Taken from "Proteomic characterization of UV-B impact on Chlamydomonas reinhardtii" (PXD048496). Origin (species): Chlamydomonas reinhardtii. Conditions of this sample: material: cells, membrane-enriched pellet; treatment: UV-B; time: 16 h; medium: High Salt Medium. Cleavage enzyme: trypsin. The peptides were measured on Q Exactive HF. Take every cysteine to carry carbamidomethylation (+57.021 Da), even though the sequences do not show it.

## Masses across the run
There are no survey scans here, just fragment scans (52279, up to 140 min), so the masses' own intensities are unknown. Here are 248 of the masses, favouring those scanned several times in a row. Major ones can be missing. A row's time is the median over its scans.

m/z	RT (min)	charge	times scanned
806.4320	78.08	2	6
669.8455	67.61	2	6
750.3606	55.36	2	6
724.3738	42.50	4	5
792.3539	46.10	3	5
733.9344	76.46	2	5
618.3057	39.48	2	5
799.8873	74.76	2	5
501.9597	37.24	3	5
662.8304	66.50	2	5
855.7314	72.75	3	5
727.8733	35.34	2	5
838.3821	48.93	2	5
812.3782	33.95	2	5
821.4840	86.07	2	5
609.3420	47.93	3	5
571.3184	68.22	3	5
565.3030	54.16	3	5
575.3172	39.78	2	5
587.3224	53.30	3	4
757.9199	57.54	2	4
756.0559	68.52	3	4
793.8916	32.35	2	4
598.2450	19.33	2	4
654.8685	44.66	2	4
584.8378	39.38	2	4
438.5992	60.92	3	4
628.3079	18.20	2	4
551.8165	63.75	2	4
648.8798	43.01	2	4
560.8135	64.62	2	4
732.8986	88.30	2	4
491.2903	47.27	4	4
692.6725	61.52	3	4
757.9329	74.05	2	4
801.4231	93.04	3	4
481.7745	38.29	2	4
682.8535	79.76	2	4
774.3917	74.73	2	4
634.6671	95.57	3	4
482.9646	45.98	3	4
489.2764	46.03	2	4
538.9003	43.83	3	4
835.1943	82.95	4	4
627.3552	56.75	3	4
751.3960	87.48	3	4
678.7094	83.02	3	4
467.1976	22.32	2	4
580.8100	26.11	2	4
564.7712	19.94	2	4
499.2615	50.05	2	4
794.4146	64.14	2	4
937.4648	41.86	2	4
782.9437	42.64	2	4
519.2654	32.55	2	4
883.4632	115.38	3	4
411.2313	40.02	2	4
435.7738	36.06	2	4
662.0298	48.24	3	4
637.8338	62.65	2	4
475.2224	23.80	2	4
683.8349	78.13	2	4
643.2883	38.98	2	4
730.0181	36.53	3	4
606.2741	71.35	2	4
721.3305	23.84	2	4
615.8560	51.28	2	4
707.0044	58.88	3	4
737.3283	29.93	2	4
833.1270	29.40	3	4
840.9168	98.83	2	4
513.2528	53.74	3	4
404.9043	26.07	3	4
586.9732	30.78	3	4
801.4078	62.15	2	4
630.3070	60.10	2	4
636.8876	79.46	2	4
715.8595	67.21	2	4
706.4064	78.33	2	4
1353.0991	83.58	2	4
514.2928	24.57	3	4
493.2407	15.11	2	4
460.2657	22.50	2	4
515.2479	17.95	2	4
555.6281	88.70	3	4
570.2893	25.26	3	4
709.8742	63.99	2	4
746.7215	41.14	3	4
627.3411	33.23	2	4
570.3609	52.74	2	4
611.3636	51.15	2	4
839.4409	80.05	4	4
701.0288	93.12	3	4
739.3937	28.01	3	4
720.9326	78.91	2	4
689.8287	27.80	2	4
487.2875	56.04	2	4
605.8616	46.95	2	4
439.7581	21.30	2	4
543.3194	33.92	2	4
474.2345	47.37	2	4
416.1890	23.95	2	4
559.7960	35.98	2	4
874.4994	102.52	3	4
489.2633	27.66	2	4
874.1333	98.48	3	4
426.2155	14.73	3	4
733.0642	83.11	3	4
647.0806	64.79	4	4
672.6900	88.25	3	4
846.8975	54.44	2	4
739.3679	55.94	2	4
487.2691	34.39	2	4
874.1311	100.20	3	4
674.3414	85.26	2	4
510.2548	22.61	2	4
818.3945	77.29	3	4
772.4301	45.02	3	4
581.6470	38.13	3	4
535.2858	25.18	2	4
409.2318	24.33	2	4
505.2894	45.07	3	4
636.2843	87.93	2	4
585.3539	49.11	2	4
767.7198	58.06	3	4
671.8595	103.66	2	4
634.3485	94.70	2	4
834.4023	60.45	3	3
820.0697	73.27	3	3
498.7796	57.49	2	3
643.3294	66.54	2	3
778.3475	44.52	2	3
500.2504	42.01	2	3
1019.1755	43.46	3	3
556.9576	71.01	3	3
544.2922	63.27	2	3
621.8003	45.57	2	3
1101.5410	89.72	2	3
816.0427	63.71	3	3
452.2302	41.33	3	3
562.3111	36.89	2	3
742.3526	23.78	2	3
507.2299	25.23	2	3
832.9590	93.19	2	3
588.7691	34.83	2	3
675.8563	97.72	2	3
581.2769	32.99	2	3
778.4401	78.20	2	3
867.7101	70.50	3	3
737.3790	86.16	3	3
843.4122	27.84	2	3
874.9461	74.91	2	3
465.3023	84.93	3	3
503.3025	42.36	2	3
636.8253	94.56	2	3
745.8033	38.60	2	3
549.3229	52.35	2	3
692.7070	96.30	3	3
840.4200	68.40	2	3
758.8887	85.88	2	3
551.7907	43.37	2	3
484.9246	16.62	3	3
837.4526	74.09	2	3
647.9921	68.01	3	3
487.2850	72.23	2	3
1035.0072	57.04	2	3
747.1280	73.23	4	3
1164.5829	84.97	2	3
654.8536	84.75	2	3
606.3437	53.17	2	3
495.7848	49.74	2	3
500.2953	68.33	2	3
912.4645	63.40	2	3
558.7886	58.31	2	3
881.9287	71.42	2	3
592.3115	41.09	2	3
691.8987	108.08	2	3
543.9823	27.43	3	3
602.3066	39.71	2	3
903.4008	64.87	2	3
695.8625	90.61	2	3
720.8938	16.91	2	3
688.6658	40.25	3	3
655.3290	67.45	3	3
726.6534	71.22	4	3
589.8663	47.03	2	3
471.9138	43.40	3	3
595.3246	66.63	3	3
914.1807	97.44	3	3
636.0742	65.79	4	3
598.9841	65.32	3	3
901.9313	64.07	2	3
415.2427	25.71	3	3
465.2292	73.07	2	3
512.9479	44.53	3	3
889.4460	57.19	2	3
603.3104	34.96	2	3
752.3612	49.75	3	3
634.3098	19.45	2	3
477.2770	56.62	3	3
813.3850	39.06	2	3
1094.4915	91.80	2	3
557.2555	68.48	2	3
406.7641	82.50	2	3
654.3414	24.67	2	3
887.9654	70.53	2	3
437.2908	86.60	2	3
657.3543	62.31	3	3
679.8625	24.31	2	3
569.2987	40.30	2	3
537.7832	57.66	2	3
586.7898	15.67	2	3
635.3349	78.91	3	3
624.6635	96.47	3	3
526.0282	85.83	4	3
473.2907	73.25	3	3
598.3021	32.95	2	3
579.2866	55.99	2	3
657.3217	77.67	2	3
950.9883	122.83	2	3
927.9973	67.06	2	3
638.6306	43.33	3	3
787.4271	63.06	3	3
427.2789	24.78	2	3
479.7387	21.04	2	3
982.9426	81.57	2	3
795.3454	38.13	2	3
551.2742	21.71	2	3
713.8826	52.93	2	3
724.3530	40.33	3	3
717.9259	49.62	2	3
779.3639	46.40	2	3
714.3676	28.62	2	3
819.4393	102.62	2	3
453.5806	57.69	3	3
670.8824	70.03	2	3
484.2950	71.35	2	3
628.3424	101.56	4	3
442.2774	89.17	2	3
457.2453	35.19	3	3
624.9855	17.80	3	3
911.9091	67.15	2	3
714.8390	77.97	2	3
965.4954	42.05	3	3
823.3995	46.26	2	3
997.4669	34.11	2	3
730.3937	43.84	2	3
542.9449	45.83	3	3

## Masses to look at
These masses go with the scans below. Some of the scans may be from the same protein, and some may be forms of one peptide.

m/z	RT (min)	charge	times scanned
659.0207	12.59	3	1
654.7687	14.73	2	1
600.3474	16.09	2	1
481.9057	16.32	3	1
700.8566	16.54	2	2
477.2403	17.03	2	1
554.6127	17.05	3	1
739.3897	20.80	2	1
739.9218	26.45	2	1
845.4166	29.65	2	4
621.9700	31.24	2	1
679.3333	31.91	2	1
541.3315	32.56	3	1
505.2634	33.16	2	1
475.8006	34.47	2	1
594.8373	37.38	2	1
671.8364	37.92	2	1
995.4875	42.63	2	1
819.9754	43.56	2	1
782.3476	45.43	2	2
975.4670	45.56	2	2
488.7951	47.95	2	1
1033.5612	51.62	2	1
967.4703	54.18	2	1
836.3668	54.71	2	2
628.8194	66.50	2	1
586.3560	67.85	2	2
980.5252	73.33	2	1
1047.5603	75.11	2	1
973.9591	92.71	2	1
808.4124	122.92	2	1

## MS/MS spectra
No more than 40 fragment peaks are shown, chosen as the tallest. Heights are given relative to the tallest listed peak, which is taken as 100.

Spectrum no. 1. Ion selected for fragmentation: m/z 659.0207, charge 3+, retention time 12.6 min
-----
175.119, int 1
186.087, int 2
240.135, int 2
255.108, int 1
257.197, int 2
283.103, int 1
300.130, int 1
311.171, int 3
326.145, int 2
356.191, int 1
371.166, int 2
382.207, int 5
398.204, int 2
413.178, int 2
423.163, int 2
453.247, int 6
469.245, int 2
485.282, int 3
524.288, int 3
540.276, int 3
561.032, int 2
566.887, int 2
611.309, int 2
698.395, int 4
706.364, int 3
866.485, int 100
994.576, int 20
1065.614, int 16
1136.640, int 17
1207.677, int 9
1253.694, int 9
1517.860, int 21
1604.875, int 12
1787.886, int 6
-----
Peptide call: GGANASPAAAAAAKPAAAAPAAAR, confident
Ion assignments: y1 = 175.12; y5 = 485.28; y8 = 698.40; y10 = 866.49; y11 = 994.58; y12 = 1065.61; y13 = 1136.64; y14 = 1207.68; y18 = 1517.86; y19 = 1604.88; b3 = 186.09; b4 = 300.13; b5 = 371.17; b4-NH3 = 283.10; internal-PAA = 240.14; internal-PAAA = 311.17; internal-PAAAA = 382.21; internal-PAAAAA = 453.25

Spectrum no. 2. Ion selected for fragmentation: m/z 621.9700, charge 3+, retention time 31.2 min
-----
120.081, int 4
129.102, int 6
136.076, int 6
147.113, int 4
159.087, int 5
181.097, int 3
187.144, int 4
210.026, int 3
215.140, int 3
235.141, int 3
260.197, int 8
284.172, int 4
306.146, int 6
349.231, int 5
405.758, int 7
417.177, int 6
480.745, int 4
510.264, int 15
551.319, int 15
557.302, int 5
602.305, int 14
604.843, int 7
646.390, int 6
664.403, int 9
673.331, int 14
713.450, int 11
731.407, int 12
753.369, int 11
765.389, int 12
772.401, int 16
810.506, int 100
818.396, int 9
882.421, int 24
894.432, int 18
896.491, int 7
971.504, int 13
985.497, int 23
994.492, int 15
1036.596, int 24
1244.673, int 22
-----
Peptide call: IIM[+15.9949]EADGFAQVYPEHK, probable
Ion assignments: y1 = 147.11; y2 = 284.17; y4 = 510.26; y5 = 673.33; y6 = 772.40; y8 = 971.50; y1-H2O = 129.10; immonium F = 120.08; immonium Y = 136.08

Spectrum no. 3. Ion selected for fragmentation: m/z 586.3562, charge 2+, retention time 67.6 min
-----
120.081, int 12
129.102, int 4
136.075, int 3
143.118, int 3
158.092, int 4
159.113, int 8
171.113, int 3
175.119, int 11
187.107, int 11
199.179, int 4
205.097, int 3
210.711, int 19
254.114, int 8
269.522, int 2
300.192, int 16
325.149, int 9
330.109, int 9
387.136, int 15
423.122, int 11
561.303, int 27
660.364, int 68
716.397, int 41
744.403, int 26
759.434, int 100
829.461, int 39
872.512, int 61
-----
Peptide call: SVLLVVLTGDR, confident
Ion assignments: y1 = 175.12; y5 = 561.30; y6 = 660.36; y7 = 759.43; y8 = 872.51; b2 = 187.11; b3 = 300.19; y1-NH3 = 158.09; a2 = 159.11

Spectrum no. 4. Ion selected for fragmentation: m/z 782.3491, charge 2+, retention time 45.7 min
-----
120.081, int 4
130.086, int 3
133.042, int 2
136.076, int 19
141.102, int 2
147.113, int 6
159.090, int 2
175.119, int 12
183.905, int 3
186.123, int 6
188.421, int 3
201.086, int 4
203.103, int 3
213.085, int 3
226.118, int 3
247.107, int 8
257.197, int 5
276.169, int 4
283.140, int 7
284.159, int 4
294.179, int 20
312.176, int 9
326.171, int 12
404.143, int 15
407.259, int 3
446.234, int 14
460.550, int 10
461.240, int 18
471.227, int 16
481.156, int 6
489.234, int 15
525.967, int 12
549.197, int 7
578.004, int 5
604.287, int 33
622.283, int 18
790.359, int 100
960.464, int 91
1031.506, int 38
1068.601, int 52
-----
Peptide call: [-17.0265]-QYEEAGIWYEHR, confident
Ion assignments: y1 = 175.12; y2 = 312.18; y4 = 604.29; y5 = 790.36; y7 = 960.46; y8 = 1031.51; b3 = 404.14; a2 = 247.11; internal-EA = 201.09; immonium Y = 136.08; immonium W = 159.09

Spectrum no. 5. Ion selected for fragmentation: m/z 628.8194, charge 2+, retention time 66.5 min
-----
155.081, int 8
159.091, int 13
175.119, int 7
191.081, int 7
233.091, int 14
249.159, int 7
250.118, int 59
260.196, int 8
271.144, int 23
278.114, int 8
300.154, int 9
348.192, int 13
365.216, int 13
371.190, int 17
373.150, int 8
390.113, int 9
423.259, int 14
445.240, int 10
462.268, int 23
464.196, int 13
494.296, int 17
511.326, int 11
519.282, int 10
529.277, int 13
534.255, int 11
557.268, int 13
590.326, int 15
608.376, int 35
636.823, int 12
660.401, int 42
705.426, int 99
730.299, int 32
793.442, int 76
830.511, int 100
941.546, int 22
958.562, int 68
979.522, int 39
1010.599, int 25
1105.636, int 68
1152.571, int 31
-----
Peptide call: NYWADIAYLK, confident
Ion assignments: y2 = 260.20; y3 = 423.26; y4 = 494.30; y7 = 793.44; y8 = 979.52; b2 = 278.11; b3 = 464.20; a2 = 250.12; internal-ADI = 300.15; internal-IAY = 348.19; internal-ADIA = 371.19; internal-WAD = 373.15; immonium W = 159.09

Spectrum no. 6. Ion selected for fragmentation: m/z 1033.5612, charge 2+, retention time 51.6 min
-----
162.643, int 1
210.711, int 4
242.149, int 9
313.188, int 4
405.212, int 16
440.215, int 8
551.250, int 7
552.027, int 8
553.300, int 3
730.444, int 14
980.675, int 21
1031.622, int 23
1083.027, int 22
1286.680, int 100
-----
Peptide call: IQYIYVPSKEDLGAAALSK, possible
Ion assignments: y8 = 730.44; y13 = 1286.68; b2 = 242.15; b3 = 405.21; internal-PSK = 313.19; internal-YIY = 440.22

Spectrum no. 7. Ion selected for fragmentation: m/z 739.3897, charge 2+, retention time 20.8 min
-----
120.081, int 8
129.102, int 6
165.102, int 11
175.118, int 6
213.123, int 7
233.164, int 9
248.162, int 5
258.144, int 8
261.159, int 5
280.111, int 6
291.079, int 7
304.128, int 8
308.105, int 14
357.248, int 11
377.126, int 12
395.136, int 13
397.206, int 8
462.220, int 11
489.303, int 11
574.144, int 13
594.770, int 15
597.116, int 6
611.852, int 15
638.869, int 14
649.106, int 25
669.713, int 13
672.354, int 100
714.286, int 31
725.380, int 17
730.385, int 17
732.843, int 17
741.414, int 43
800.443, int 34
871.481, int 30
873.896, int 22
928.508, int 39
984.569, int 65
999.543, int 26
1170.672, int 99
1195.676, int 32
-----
Peptide call: FCSVIAKPLADEK, confident
Ion assignments: y4 = 462.22; y6 = 672.35; y7 = 800.44; y8 = 871.48; y9 = 984.57; y11 = 1170.67; b2 = 308.11; b3 = 395.14; y1-H2O = 129.10; y2-H2O = 258.14; b3-H2O = 377.13; b9-NH3 = 999.54; a2 = 280.11; precursor-H2O 2+ = 730.39; internal-PLAD = 397.21; immonium F = 120.08

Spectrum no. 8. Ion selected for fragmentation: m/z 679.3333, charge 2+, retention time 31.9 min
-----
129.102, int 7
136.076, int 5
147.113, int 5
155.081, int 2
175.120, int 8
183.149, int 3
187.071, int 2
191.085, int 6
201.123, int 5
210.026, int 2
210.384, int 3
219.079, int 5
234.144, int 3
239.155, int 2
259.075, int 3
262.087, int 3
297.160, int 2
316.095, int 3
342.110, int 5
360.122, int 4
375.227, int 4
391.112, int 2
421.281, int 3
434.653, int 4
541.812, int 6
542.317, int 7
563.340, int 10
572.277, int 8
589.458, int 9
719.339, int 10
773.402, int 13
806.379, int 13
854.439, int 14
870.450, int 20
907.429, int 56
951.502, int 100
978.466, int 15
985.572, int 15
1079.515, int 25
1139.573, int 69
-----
Peptide call: M[+15.9949]ASTPYQLQFR, probable
Ion assignments: y1 = 175.12; y4 = 563.34; y6 = 854.44; y7 = 951.50; y9 = 1139.57; b2 = 219.08; b2-CH4SO = 155.08; a2 = 191.09; immonium Y = 136.08
Probable second peptide in the scan: EM[+15.9949]TATSFYFSR [z=2] - y6 = 806.38; y7 = 907.43; y8 = 978.47; y9 = 1079.52

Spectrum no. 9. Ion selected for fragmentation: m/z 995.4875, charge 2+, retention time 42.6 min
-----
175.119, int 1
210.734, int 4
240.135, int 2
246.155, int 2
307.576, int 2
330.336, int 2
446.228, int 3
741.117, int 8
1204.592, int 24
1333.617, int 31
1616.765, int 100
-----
Peptide call: VLCPSVEANEITTEAEAR as its M+1 isotope, probable
Ion assignments: y1 = 175.12; y2 = 246.16; y4 = 446.23; y11 = 1204.59; y12 = 1333.62; y15 = 1616.77

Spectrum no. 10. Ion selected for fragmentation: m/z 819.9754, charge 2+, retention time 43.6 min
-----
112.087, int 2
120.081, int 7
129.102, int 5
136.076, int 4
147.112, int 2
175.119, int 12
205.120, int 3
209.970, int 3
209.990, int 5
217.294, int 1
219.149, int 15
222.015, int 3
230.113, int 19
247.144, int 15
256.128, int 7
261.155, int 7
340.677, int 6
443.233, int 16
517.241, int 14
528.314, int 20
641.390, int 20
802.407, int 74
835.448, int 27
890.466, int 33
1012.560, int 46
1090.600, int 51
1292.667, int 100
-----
Peptide call: TQIGKVEEILGPINK, confident
Ion assignments: y1 = 147.11; y2 = 261.16; y6 = 641.39; y9 = 1012.56; b2 = 230.11; b5 = 528.31; b8 2+ = 443.23; y1-H2O = 129.10

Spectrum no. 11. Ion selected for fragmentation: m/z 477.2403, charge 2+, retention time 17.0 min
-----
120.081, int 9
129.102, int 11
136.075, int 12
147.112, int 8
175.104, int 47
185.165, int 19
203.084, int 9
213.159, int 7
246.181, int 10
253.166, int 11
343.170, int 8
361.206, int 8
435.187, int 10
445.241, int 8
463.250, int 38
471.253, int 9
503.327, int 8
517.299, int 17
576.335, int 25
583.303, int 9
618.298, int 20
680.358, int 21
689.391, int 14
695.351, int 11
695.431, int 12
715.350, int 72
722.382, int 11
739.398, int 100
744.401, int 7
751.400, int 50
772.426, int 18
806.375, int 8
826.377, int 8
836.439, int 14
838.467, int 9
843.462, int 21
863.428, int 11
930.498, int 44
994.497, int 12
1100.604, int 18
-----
Peptide call: AMAYGVDVK, confident
Ion assignments: y1 = 147.11; y2 = 246.18; y3 = 361.21; y5 = 517.30; y6 = 680.36; y7 = 751.40; b2 = 203.08; y1-H2O = 129.10; immonium Y = 136.08
Probable second peptide in the scan: IVYLGGTTK [z=2] - b2 = 213.16; y5 = 463.25; y6 = 576.34; y7 = 739.40; y8 = 838.47

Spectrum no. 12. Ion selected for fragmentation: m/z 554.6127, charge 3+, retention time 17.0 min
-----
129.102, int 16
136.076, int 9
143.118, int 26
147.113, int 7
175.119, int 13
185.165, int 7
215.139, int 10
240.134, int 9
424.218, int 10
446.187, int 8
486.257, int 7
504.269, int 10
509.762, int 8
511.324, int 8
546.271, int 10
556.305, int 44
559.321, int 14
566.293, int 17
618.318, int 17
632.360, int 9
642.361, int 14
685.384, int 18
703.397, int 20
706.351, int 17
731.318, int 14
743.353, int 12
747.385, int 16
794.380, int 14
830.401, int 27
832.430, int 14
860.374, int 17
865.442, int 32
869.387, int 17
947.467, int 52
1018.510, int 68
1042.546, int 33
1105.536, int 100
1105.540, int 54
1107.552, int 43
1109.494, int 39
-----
Peptide call: GLEGSLSADEAKEVEK, confident
Ion assignments: y1 = 147.11; y4 = 504.27; y5 = 632.36; y6 = 703.40; y7 = 832.43; y8 = 947.47; y9 = 1018.51; y9 2+ = 509.76; y10 = 1105.54; b9 = 830.40; y1-H2O = 129.10; y4-H2O = 486.26; y6-H2O = 685.38; y15-NH3 2+ = 794.38; a2 = 143.12

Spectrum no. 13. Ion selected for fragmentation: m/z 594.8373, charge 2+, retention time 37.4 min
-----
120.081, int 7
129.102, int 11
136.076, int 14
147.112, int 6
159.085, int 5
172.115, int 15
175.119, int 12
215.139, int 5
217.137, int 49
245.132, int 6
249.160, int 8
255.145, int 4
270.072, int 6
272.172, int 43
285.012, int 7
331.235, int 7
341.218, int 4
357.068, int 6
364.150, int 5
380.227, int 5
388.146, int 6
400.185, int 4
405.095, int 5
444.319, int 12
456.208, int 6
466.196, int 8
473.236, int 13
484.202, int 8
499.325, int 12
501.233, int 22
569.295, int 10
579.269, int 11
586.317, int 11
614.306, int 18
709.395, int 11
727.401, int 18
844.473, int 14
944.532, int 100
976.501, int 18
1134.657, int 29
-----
Peptide call: MITGDNILIAK, probable
Ion assignments: y1 = 147.11; y3 = 331.24; y4 = 444.32; y9 = 944.53; b2 = 245.13; y1-H2O = 129.10; a2 = 217.14; precursor-NH3 2+ = 586.32; internal-NIL = 341.22; internal-TGDN = 388.15; internal-GDNI = 400.19

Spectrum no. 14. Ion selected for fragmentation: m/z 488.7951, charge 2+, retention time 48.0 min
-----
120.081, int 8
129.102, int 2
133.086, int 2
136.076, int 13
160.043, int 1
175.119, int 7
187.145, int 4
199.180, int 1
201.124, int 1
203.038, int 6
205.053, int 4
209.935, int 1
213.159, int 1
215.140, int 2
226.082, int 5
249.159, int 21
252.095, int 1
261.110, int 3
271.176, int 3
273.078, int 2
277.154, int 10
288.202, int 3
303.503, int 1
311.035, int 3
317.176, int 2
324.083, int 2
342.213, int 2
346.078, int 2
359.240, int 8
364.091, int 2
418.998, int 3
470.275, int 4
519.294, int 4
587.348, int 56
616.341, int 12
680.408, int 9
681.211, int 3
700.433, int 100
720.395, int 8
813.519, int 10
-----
Peptide call: YLIVEALR, confident
Ion assignments: y1 = 175.12; y2 = 288.20; y3 = 359.24; y5 = 587.35; y6 = 700.43; y7 = 813.52; b2 = 277.15; y2-NH3 = 271.18; y3-NH3 = 342.21; y4-H2O = 470.28; a2 = 249.16; internal-IV = 213.16; immonium Y = 136.08

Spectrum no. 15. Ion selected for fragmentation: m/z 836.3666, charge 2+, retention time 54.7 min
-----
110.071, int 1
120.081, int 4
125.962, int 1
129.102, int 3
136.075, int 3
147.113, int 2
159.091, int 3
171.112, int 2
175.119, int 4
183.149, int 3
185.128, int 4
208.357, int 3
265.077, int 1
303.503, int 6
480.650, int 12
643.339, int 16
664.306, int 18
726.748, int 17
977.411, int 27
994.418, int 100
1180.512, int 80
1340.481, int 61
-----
Peptide call: IAFCWNTDCESLR, probable
Ion assignments: y1 = 175.12; y5 = 664.31; y8 = 994.42; y9 = 1180.51; b2 = 185.13; y8-NH3 = 977.41; immonium F = 120.08; immonium W = 159.09

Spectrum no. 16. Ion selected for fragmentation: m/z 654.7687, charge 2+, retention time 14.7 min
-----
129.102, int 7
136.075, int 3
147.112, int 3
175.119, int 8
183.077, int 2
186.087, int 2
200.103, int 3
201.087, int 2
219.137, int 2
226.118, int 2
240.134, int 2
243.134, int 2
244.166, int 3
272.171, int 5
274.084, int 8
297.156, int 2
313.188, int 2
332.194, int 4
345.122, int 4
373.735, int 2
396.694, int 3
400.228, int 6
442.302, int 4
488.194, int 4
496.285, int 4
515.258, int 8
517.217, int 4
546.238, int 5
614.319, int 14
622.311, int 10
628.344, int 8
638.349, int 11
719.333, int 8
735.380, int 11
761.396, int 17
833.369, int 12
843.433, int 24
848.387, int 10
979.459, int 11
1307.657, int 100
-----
Peptide call: [+27.9949]-MNAMNNASDNAK, possible
Ion assignments: y1 = 147.11; y3 = 332.19; y7 = 719.33; y8 = 833.37; b2 = 274.08; b3 = 345.12; y1-H2O = 129.10; y5-NH3 = 517.22

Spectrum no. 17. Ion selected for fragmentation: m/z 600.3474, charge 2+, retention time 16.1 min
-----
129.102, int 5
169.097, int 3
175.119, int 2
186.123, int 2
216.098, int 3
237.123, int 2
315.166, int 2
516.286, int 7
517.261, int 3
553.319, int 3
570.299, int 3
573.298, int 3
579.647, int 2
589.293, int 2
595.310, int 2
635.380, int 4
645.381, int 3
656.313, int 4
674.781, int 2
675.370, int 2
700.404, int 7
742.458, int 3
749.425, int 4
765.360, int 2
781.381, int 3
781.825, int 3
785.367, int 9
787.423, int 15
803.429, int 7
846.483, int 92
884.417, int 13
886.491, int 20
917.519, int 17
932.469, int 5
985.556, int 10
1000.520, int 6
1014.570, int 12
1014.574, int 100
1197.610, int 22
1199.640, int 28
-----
Peptide call: GKPAPNFIVTR, confident
Ion assignments: y1 = 175.12; y5 = 635.38; y6 = 749.43; y7 = 846.48; y8 = 917.52; y9 = 1014.57; b2 = 186.12; b2-NH3 = 169.10

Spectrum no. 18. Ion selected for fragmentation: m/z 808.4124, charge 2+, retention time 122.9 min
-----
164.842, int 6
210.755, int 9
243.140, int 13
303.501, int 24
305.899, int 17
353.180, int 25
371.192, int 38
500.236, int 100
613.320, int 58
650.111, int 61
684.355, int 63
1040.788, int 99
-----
Peptide call: [+27.9949]-ITQELAEIVGGAAATSG, possible
Ion assignments: b3 = 371.19; b4 = 500.24; b5 = 613.32; b6 = 684.36; b3-H2O = 353.18

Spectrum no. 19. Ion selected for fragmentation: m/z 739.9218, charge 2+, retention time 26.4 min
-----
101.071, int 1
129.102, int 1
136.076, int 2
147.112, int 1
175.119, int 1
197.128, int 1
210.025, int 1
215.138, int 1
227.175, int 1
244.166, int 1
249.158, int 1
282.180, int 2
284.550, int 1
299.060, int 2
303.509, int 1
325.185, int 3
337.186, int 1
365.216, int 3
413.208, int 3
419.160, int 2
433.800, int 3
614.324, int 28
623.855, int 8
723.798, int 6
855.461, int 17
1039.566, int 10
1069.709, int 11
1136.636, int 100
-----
Peptide call: LTQPALLQPSPGTR, probable
Ion assignments: y1 = 175.12; y6 = 614.32; y8 = 855.46; y11 = 1136.64; b2 = 215.14; y4-NH3 = 413.21; y12-H2O 2+ = 623.86; b2-H2O = 197.13; b3-H2O = 325.19; internal-LL = 227.18; internal-PAL = 282.18; immonium Q = 101.07

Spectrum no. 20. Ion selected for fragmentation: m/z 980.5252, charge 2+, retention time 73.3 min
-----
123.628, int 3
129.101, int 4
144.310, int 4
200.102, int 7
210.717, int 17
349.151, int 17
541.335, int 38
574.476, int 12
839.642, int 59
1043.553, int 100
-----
Peptide call: YNAQLVNIGSMNLPSPIK as its M+1 isotope, possible
Ion assignments: y5 = 541.34; y10 = 1043.55; b3 = 349.15; y1-H2O = 129.10; internal-AQ = 200.10

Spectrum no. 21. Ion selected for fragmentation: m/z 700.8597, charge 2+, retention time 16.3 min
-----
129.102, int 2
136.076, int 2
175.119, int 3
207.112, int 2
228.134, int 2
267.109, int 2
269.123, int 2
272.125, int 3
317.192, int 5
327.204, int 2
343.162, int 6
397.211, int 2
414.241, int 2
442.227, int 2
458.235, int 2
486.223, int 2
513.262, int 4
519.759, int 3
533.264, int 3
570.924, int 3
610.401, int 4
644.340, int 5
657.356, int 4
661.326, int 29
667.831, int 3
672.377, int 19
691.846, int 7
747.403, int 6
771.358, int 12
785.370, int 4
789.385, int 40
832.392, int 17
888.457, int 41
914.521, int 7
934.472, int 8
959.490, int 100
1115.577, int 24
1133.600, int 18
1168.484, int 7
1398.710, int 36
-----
Peptide call: ADVGVAVQGATDAAR, confident
Ion assignments: y1 = 175.12; y3 = 317.19; y5 = 533.26; y7 = 661.33; y8 = 789.39; y9 = 888.46; y10 = 959.49; y12 = 1115.58; b4 = 343.16; b5 = 442.23; b6 = 513.26; precursor-H2O 2+ = 691.85; internal-VQ = 228.13; internal-DVG = 272.13; internal-VGVA = 327.20

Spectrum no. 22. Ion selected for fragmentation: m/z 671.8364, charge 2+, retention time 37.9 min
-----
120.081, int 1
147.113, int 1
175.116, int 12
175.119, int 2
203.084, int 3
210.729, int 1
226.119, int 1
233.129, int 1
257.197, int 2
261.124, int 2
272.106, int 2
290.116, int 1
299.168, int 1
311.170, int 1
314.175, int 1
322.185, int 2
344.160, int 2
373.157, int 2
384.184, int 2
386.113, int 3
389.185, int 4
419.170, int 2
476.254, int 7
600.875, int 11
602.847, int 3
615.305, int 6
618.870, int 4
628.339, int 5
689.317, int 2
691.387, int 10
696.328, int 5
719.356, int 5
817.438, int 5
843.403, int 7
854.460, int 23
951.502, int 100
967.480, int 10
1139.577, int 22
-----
Peptide call: MASTPYQLQFR as its M+1 isotope, confident
Ion assignments: y1 = 175.12; y2 = 322.19; y5 = 691.39; y7 = 951.50; y7 2+ = 476.25; y9 = 1139.58; b2 = 203.08; b3 = 290.12; b3-H2O = 272.11; b4-H2O = 373.16; internal-PY-CO = 233.13; internal-PY = 261.12; immonium F = 120.08

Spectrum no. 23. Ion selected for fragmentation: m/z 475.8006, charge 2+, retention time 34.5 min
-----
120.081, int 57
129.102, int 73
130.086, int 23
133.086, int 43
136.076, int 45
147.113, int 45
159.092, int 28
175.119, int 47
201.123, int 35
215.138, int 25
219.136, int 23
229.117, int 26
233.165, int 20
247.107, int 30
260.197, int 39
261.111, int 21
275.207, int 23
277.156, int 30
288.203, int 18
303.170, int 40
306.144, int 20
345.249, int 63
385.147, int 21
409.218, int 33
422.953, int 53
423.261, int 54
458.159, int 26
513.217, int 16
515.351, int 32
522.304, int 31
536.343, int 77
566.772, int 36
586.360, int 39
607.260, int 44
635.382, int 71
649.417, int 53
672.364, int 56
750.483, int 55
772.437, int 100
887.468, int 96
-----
Peptide call: VTTIIYLK, confident
Ion assignments: y1 = 147.11; y2 = 260.20; y3 = 423.26; y4 = 536.34; y6 = 750.48; b2 = 201.12; y1-H2O = 129.10; y1-NH3 = 130.09; immonium Y = 136.08

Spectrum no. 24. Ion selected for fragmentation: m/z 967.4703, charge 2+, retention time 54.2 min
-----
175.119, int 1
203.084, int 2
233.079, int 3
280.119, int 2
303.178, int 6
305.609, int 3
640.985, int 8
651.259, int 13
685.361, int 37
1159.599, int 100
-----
Peptide call: MAIQDDTPTYLPGLDQR, probable
Ion assignments: y1 = 175.12; y2 = 303.18; y6 = 685.36; y10 = 1159.60; b2 = 203.08

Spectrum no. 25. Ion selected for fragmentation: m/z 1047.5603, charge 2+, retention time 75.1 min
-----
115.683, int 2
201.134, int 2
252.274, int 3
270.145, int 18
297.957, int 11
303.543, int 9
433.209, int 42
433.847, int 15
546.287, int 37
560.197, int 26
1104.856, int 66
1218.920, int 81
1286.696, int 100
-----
Peptide call: [+27.9949]-IQYIYVPSKEDLGAAALSK, possible
Ion assignments: y13 = 1286.70; b2 = 270.15; b3 = 433.21; b4 = 546.29

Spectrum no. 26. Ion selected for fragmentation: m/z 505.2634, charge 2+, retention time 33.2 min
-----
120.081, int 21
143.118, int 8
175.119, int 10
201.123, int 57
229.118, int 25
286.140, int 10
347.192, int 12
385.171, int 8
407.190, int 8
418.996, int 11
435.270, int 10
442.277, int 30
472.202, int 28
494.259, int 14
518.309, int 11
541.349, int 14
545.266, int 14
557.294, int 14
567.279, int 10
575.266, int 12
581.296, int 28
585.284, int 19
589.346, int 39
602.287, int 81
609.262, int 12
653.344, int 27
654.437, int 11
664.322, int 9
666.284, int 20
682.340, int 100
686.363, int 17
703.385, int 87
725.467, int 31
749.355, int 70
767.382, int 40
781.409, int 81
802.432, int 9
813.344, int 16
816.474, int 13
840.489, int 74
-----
Peptide call: DLVTSFAEK, confident
Ion assignments: y3 = 347.19; y4 = 494.26; y5 = 581.30; y6 = 682.34; y7 = 781.41; b2 = 229.12; a2 = 201.12; internal-TSFA = 407.19; immonium F = 120.08
Probable second peptide in the scan: SPTGEIIFGGETM[+15.9949]R [z=3] - y1 = 175.12; b3 = 286.14; b5 = 472.20; b6 = 585.28; y5 = 609.26; y6 = 666.28

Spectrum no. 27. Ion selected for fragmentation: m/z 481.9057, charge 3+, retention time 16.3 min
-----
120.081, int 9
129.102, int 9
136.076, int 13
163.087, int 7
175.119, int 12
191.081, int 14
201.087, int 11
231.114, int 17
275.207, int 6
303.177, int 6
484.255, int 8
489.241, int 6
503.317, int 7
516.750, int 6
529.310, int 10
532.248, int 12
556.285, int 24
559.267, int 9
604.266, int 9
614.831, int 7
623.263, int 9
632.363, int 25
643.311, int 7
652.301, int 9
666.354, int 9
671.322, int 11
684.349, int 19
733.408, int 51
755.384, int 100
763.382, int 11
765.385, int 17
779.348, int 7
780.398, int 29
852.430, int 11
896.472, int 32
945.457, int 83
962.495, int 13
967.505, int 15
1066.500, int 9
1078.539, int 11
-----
Peptide call: EFAEAYTEVEKK, confident
Ion assignments: y2 = 275.21; y4 = 503.32; y5 = 632.36; y6 = 733.41; y7 = 896.47; y8 = 967.51; y8 2+ = 484.26; y1-H2O = 129.10; y9-H2O = 1078.54; immonium F = 120.08; immonium Y = 136.08

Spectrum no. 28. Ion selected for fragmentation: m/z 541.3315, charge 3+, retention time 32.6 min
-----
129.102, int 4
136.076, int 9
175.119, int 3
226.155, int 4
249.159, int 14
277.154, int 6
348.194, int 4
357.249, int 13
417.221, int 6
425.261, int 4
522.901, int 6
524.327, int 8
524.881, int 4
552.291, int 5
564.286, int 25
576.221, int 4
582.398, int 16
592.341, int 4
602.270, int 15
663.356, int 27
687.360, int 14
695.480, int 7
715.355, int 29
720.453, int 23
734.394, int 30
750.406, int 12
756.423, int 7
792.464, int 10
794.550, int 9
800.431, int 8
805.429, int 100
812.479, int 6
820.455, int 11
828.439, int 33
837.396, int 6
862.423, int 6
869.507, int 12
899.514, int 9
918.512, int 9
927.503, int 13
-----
Peptide call: RPTSCLLVLPKPIK, probable
Ion assignments: y3 = 357.25; y5 = 582.40; y6 = 695.48; y7 = 794.55; b5 = 602.27; b6 = 715.36; b7 = 828.44; b8 = 927.50; y1-H2O = 129.10; a6 = 687.36; a8 = 899.51
Probable second peptide in the scan: YLAAVFAGNR [z=2] - y1 = 175.12; b2 = 277.15; b3 = 348.19; y4 = 417.22; y5 = 564.29; y6 = 663.36; y7 = 734.39; y8 = 805.43; y9 = 918.51

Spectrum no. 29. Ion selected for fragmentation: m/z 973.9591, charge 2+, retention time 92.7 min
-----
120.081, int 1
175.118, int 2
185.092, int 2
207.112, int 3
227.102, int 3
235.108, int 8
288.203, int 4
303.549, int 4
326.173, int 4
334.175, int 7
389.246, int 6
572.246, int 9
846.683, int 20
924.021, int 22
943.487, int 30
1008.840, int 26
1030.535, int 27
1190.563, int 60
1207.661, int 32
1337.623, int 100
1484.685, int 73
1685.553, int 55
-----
Peptide call: AYVEFFCSPEAWATLR, confident
Ion assignments: y1 = 175.12; y2 = 288.20; y3 = 389.25; y8 = 943.49; y9 = 1030.54; y10 = 1190.56; y11 = 1337.62; y12 = 1484.69; b2 = 235.11; b3 = 334.18; a2 = 207.11; internal-SP = 185.09; internal-PE = 227.10; immonium F = 120.08

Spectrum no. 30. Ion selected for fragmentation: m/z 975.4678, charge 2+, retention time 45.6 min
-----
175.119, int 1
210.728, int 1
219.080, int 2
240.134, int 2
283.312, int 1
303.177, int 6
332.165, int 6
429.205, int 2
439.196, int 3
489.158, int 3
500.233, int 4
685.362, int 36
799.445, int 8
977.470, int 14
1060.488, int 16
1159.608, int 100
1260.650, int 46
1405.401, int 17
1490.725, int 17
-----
Compared with scan 24, this peptide measures about 16.00 Da heavier. Recurring here: scan 24's y1, y2, y6 and y10. Shifted by that mass: scan 24's b2 to 219.08.
Peptide call: M[+15.9949]AIQDDTPTYLPGLDQR, confident
Ion assignments: y1 = 175.12; y2 = 303.18; y6 = 685.36; y10 = 1159.61; y11 = 1260.65; y13 = 1490.73; b2 = 219.08; b3 = 332.17

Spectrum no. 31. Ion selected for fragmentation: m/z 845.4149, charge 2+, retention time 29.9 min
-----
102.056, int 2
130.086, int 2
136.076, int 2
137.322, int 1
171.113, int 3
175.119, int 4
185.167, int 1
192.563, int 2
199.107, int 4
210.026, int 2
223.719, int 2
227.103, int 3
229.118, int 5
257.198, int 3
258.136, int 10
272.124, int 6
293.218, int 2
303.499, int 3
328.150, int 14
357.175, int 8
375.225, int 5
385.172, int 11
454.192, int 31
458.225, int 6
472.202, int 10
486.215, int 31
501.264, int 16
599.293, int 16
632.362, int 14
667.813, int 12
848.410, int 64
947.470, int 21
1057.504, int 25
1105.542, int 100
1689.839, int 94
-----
Against scan 12, the neutral mass is about 28.00 Da heavier. The peaks in common include that scan's y5, y8 and y10.
Peptide call: [+27.9949]-GLEGSLSADEAKEVEK, probable
Ion assignments: y3 = 375.23; y5 = 632.36; y8 = 947.47; y10 = 1105.54; b2 = 199.11; b3 = 328.15; b4 = 385.17; b5 = 472.20; y1-NH3 = 130.09; b5-H2O = 454.19; a2 = 171.11; a4 = 357.18; internal-EV = 229.12; internal-EAKE = 458.23; immonium E = 102.06

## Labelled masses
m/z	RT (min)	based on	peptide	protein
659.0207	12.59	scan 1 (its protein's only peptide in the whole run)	GGANASPAAAAAAKPAAAAPAAAR	Brix domain-containing protein (A0A2K3E1Y3) (rests on one peptide)
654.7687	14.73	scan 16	[+27.9949]-MNAMNNASDNAK (only a guess)	ATPC, if the peptide is right
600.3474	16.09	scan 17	GKPAPNFIVTR	Importin subunit alpha (A8J9Q1)
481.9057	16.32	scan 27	EFAEAYTEVEKK	H/ACA ribonucleoprotein complex subunit 2 (A8JB67)
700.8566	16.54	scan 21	ADVGVAVQGATDAAR	Plasma membrane ATPase (A8IFK0)
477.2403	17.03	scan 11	AMAYGVDVK	Plasma membrane ATPase (A8IFK0)
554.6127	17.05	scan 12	GLEGSLSADEAKEVEK	Uncharacterized protein (A8JCE9)
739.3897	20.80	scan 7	FCSVIAKPLADEK	H/ACA ribonucleoprotein complex subunit 2 (A8JB67)
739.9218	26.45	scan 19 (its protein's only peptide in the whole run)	LTQPALLQPSPGTR	Uncharacterized protein (A0A2K3DP09) (rests on one peptide)
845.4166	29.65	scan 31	[+27.9949]-GLEGSLSADEAKEVEK	Uncharacterized protein (A8JCE9)
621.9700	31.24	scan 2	IIM[+15.9949]EADGFAQVYPEHK	Plasma membrane ATPase (A8IFK0)
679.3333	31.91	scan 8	M[+15.9949]ASTPYQLQFR	Transmembrane 9 superfamily member (A8HQ21)
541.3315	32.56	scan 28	RPTSCLLVLPKPIK	H/ACA ribonucleoprotein complex subunit 2 (A8JB67)
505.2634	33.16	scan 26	DLVTSFAEK	Uncharacterized protein (A8JCE9)
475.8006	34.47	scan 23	VTTIIYLK	Plasma membrane ATPase (A8IFK0)
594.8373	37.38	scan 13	MITGDNILIAK	Plasma membrane ATPase (A8IFK0)
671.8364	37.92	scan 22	MASTPYQLQFR as its M+1 isotope	Transmembrane 9 superfamily member (A8HQ21)
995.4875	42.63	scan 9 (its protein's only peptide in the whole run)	VLCPSVEANEITTEAEAR as its M+1 isotope	Phytanoyl-CoA dioxygenase (A0A2K3DJ17) (rests on one peptide)
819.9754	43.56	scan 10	TQIGKVEEILGPINK	H/ACA ribonucleoprotein complex subunit (A0A2K3CZF8)
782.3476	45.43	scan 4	[-17.0265]-QYEEAGIWYEHR	Isocitrate dehydrogenase [NADP] (A0A2K3DTT8)
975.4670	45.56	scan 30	M[+15.9949]AIQDDTPTYLPGLDQR	Plasma membrane ATPase (A8IFK0)
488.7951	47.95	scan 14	YLIVEALR	Plasma membrane ATPase (A8IFK0)
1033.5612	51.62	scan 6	IQYIYVPSKEDLGAAALSK (uncertain)	H/ACA ribonucleoprotein complex subunit 2 (A8JB67), if the peptide is right
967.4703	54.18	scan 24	MAIQDDTPTYLPGLDQR	Plasma membrane ATPase (A8IFK0)
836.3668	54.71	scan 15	IAFCWNTDCESLR	Uncharacterized protein (A0A2K3DJ22)
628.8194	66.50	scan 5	NYWADIAYLK	methylenetetrahydrofolate reductase (NADH) (A0A2K3DA10)
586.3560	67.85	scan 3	SVLLVVLTGDR	ATPC
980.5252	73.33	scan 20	YNAQLVNIGSMNLPSPIK as its M+1 isotope (uncertain)	CTH1, if the peptide is right
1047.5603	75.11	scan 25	[+27.9949]-IQYIYVPSKEDLGAAALSK (only a guess)	H/ACA ribonucleoprotein complex subunit 2 (A8JB67), if the peptide is right
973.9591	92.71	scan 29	AYVEFFCSPEAWATLR	methylenetetrahydrofolate reductase (NADH) (A0A2K3DA10)
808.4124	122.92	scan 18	[+27.9949]-ITQELAEIVGGAAATSG (only a guess)	ATPC, if the peptide is right

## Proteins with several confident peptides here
- Scans 2, 11, 13, 14, 21, 23, 24 and 30: 7 peptides of Plasma membrane ATPase (CHLRE_03g164600v5, A8IFK0). These scans cover residues 330-346, 486-505, 543-566, 588-602 and 812-819 of its 1081 residues.
- Scans 5 and 29: 2 peptides of methylenetetrahydrofolate reductase (NADH) (CHLRE_10g433600v5, A0A2K3DA10). These scans cover residues 171-180 and 475-490 of its 600 residues.
- Scans 7, 27 and 28: 3 peptides of H/ACA ribonucleoprotein complex subunit 2 (CHLRE_16g690500v5, A8JB67). These scans cover residues 27-39, 119-132 and 143-154 of its 162 residues. Scans 6 and 25 may belong here too.
- Scans 12, 26 and 31: 2 peptides of Uncharacterized protein (CHLRE_07g338050v5, A8JCE9). These scans cover residues 83-91 and 290-305 of its 366 residues.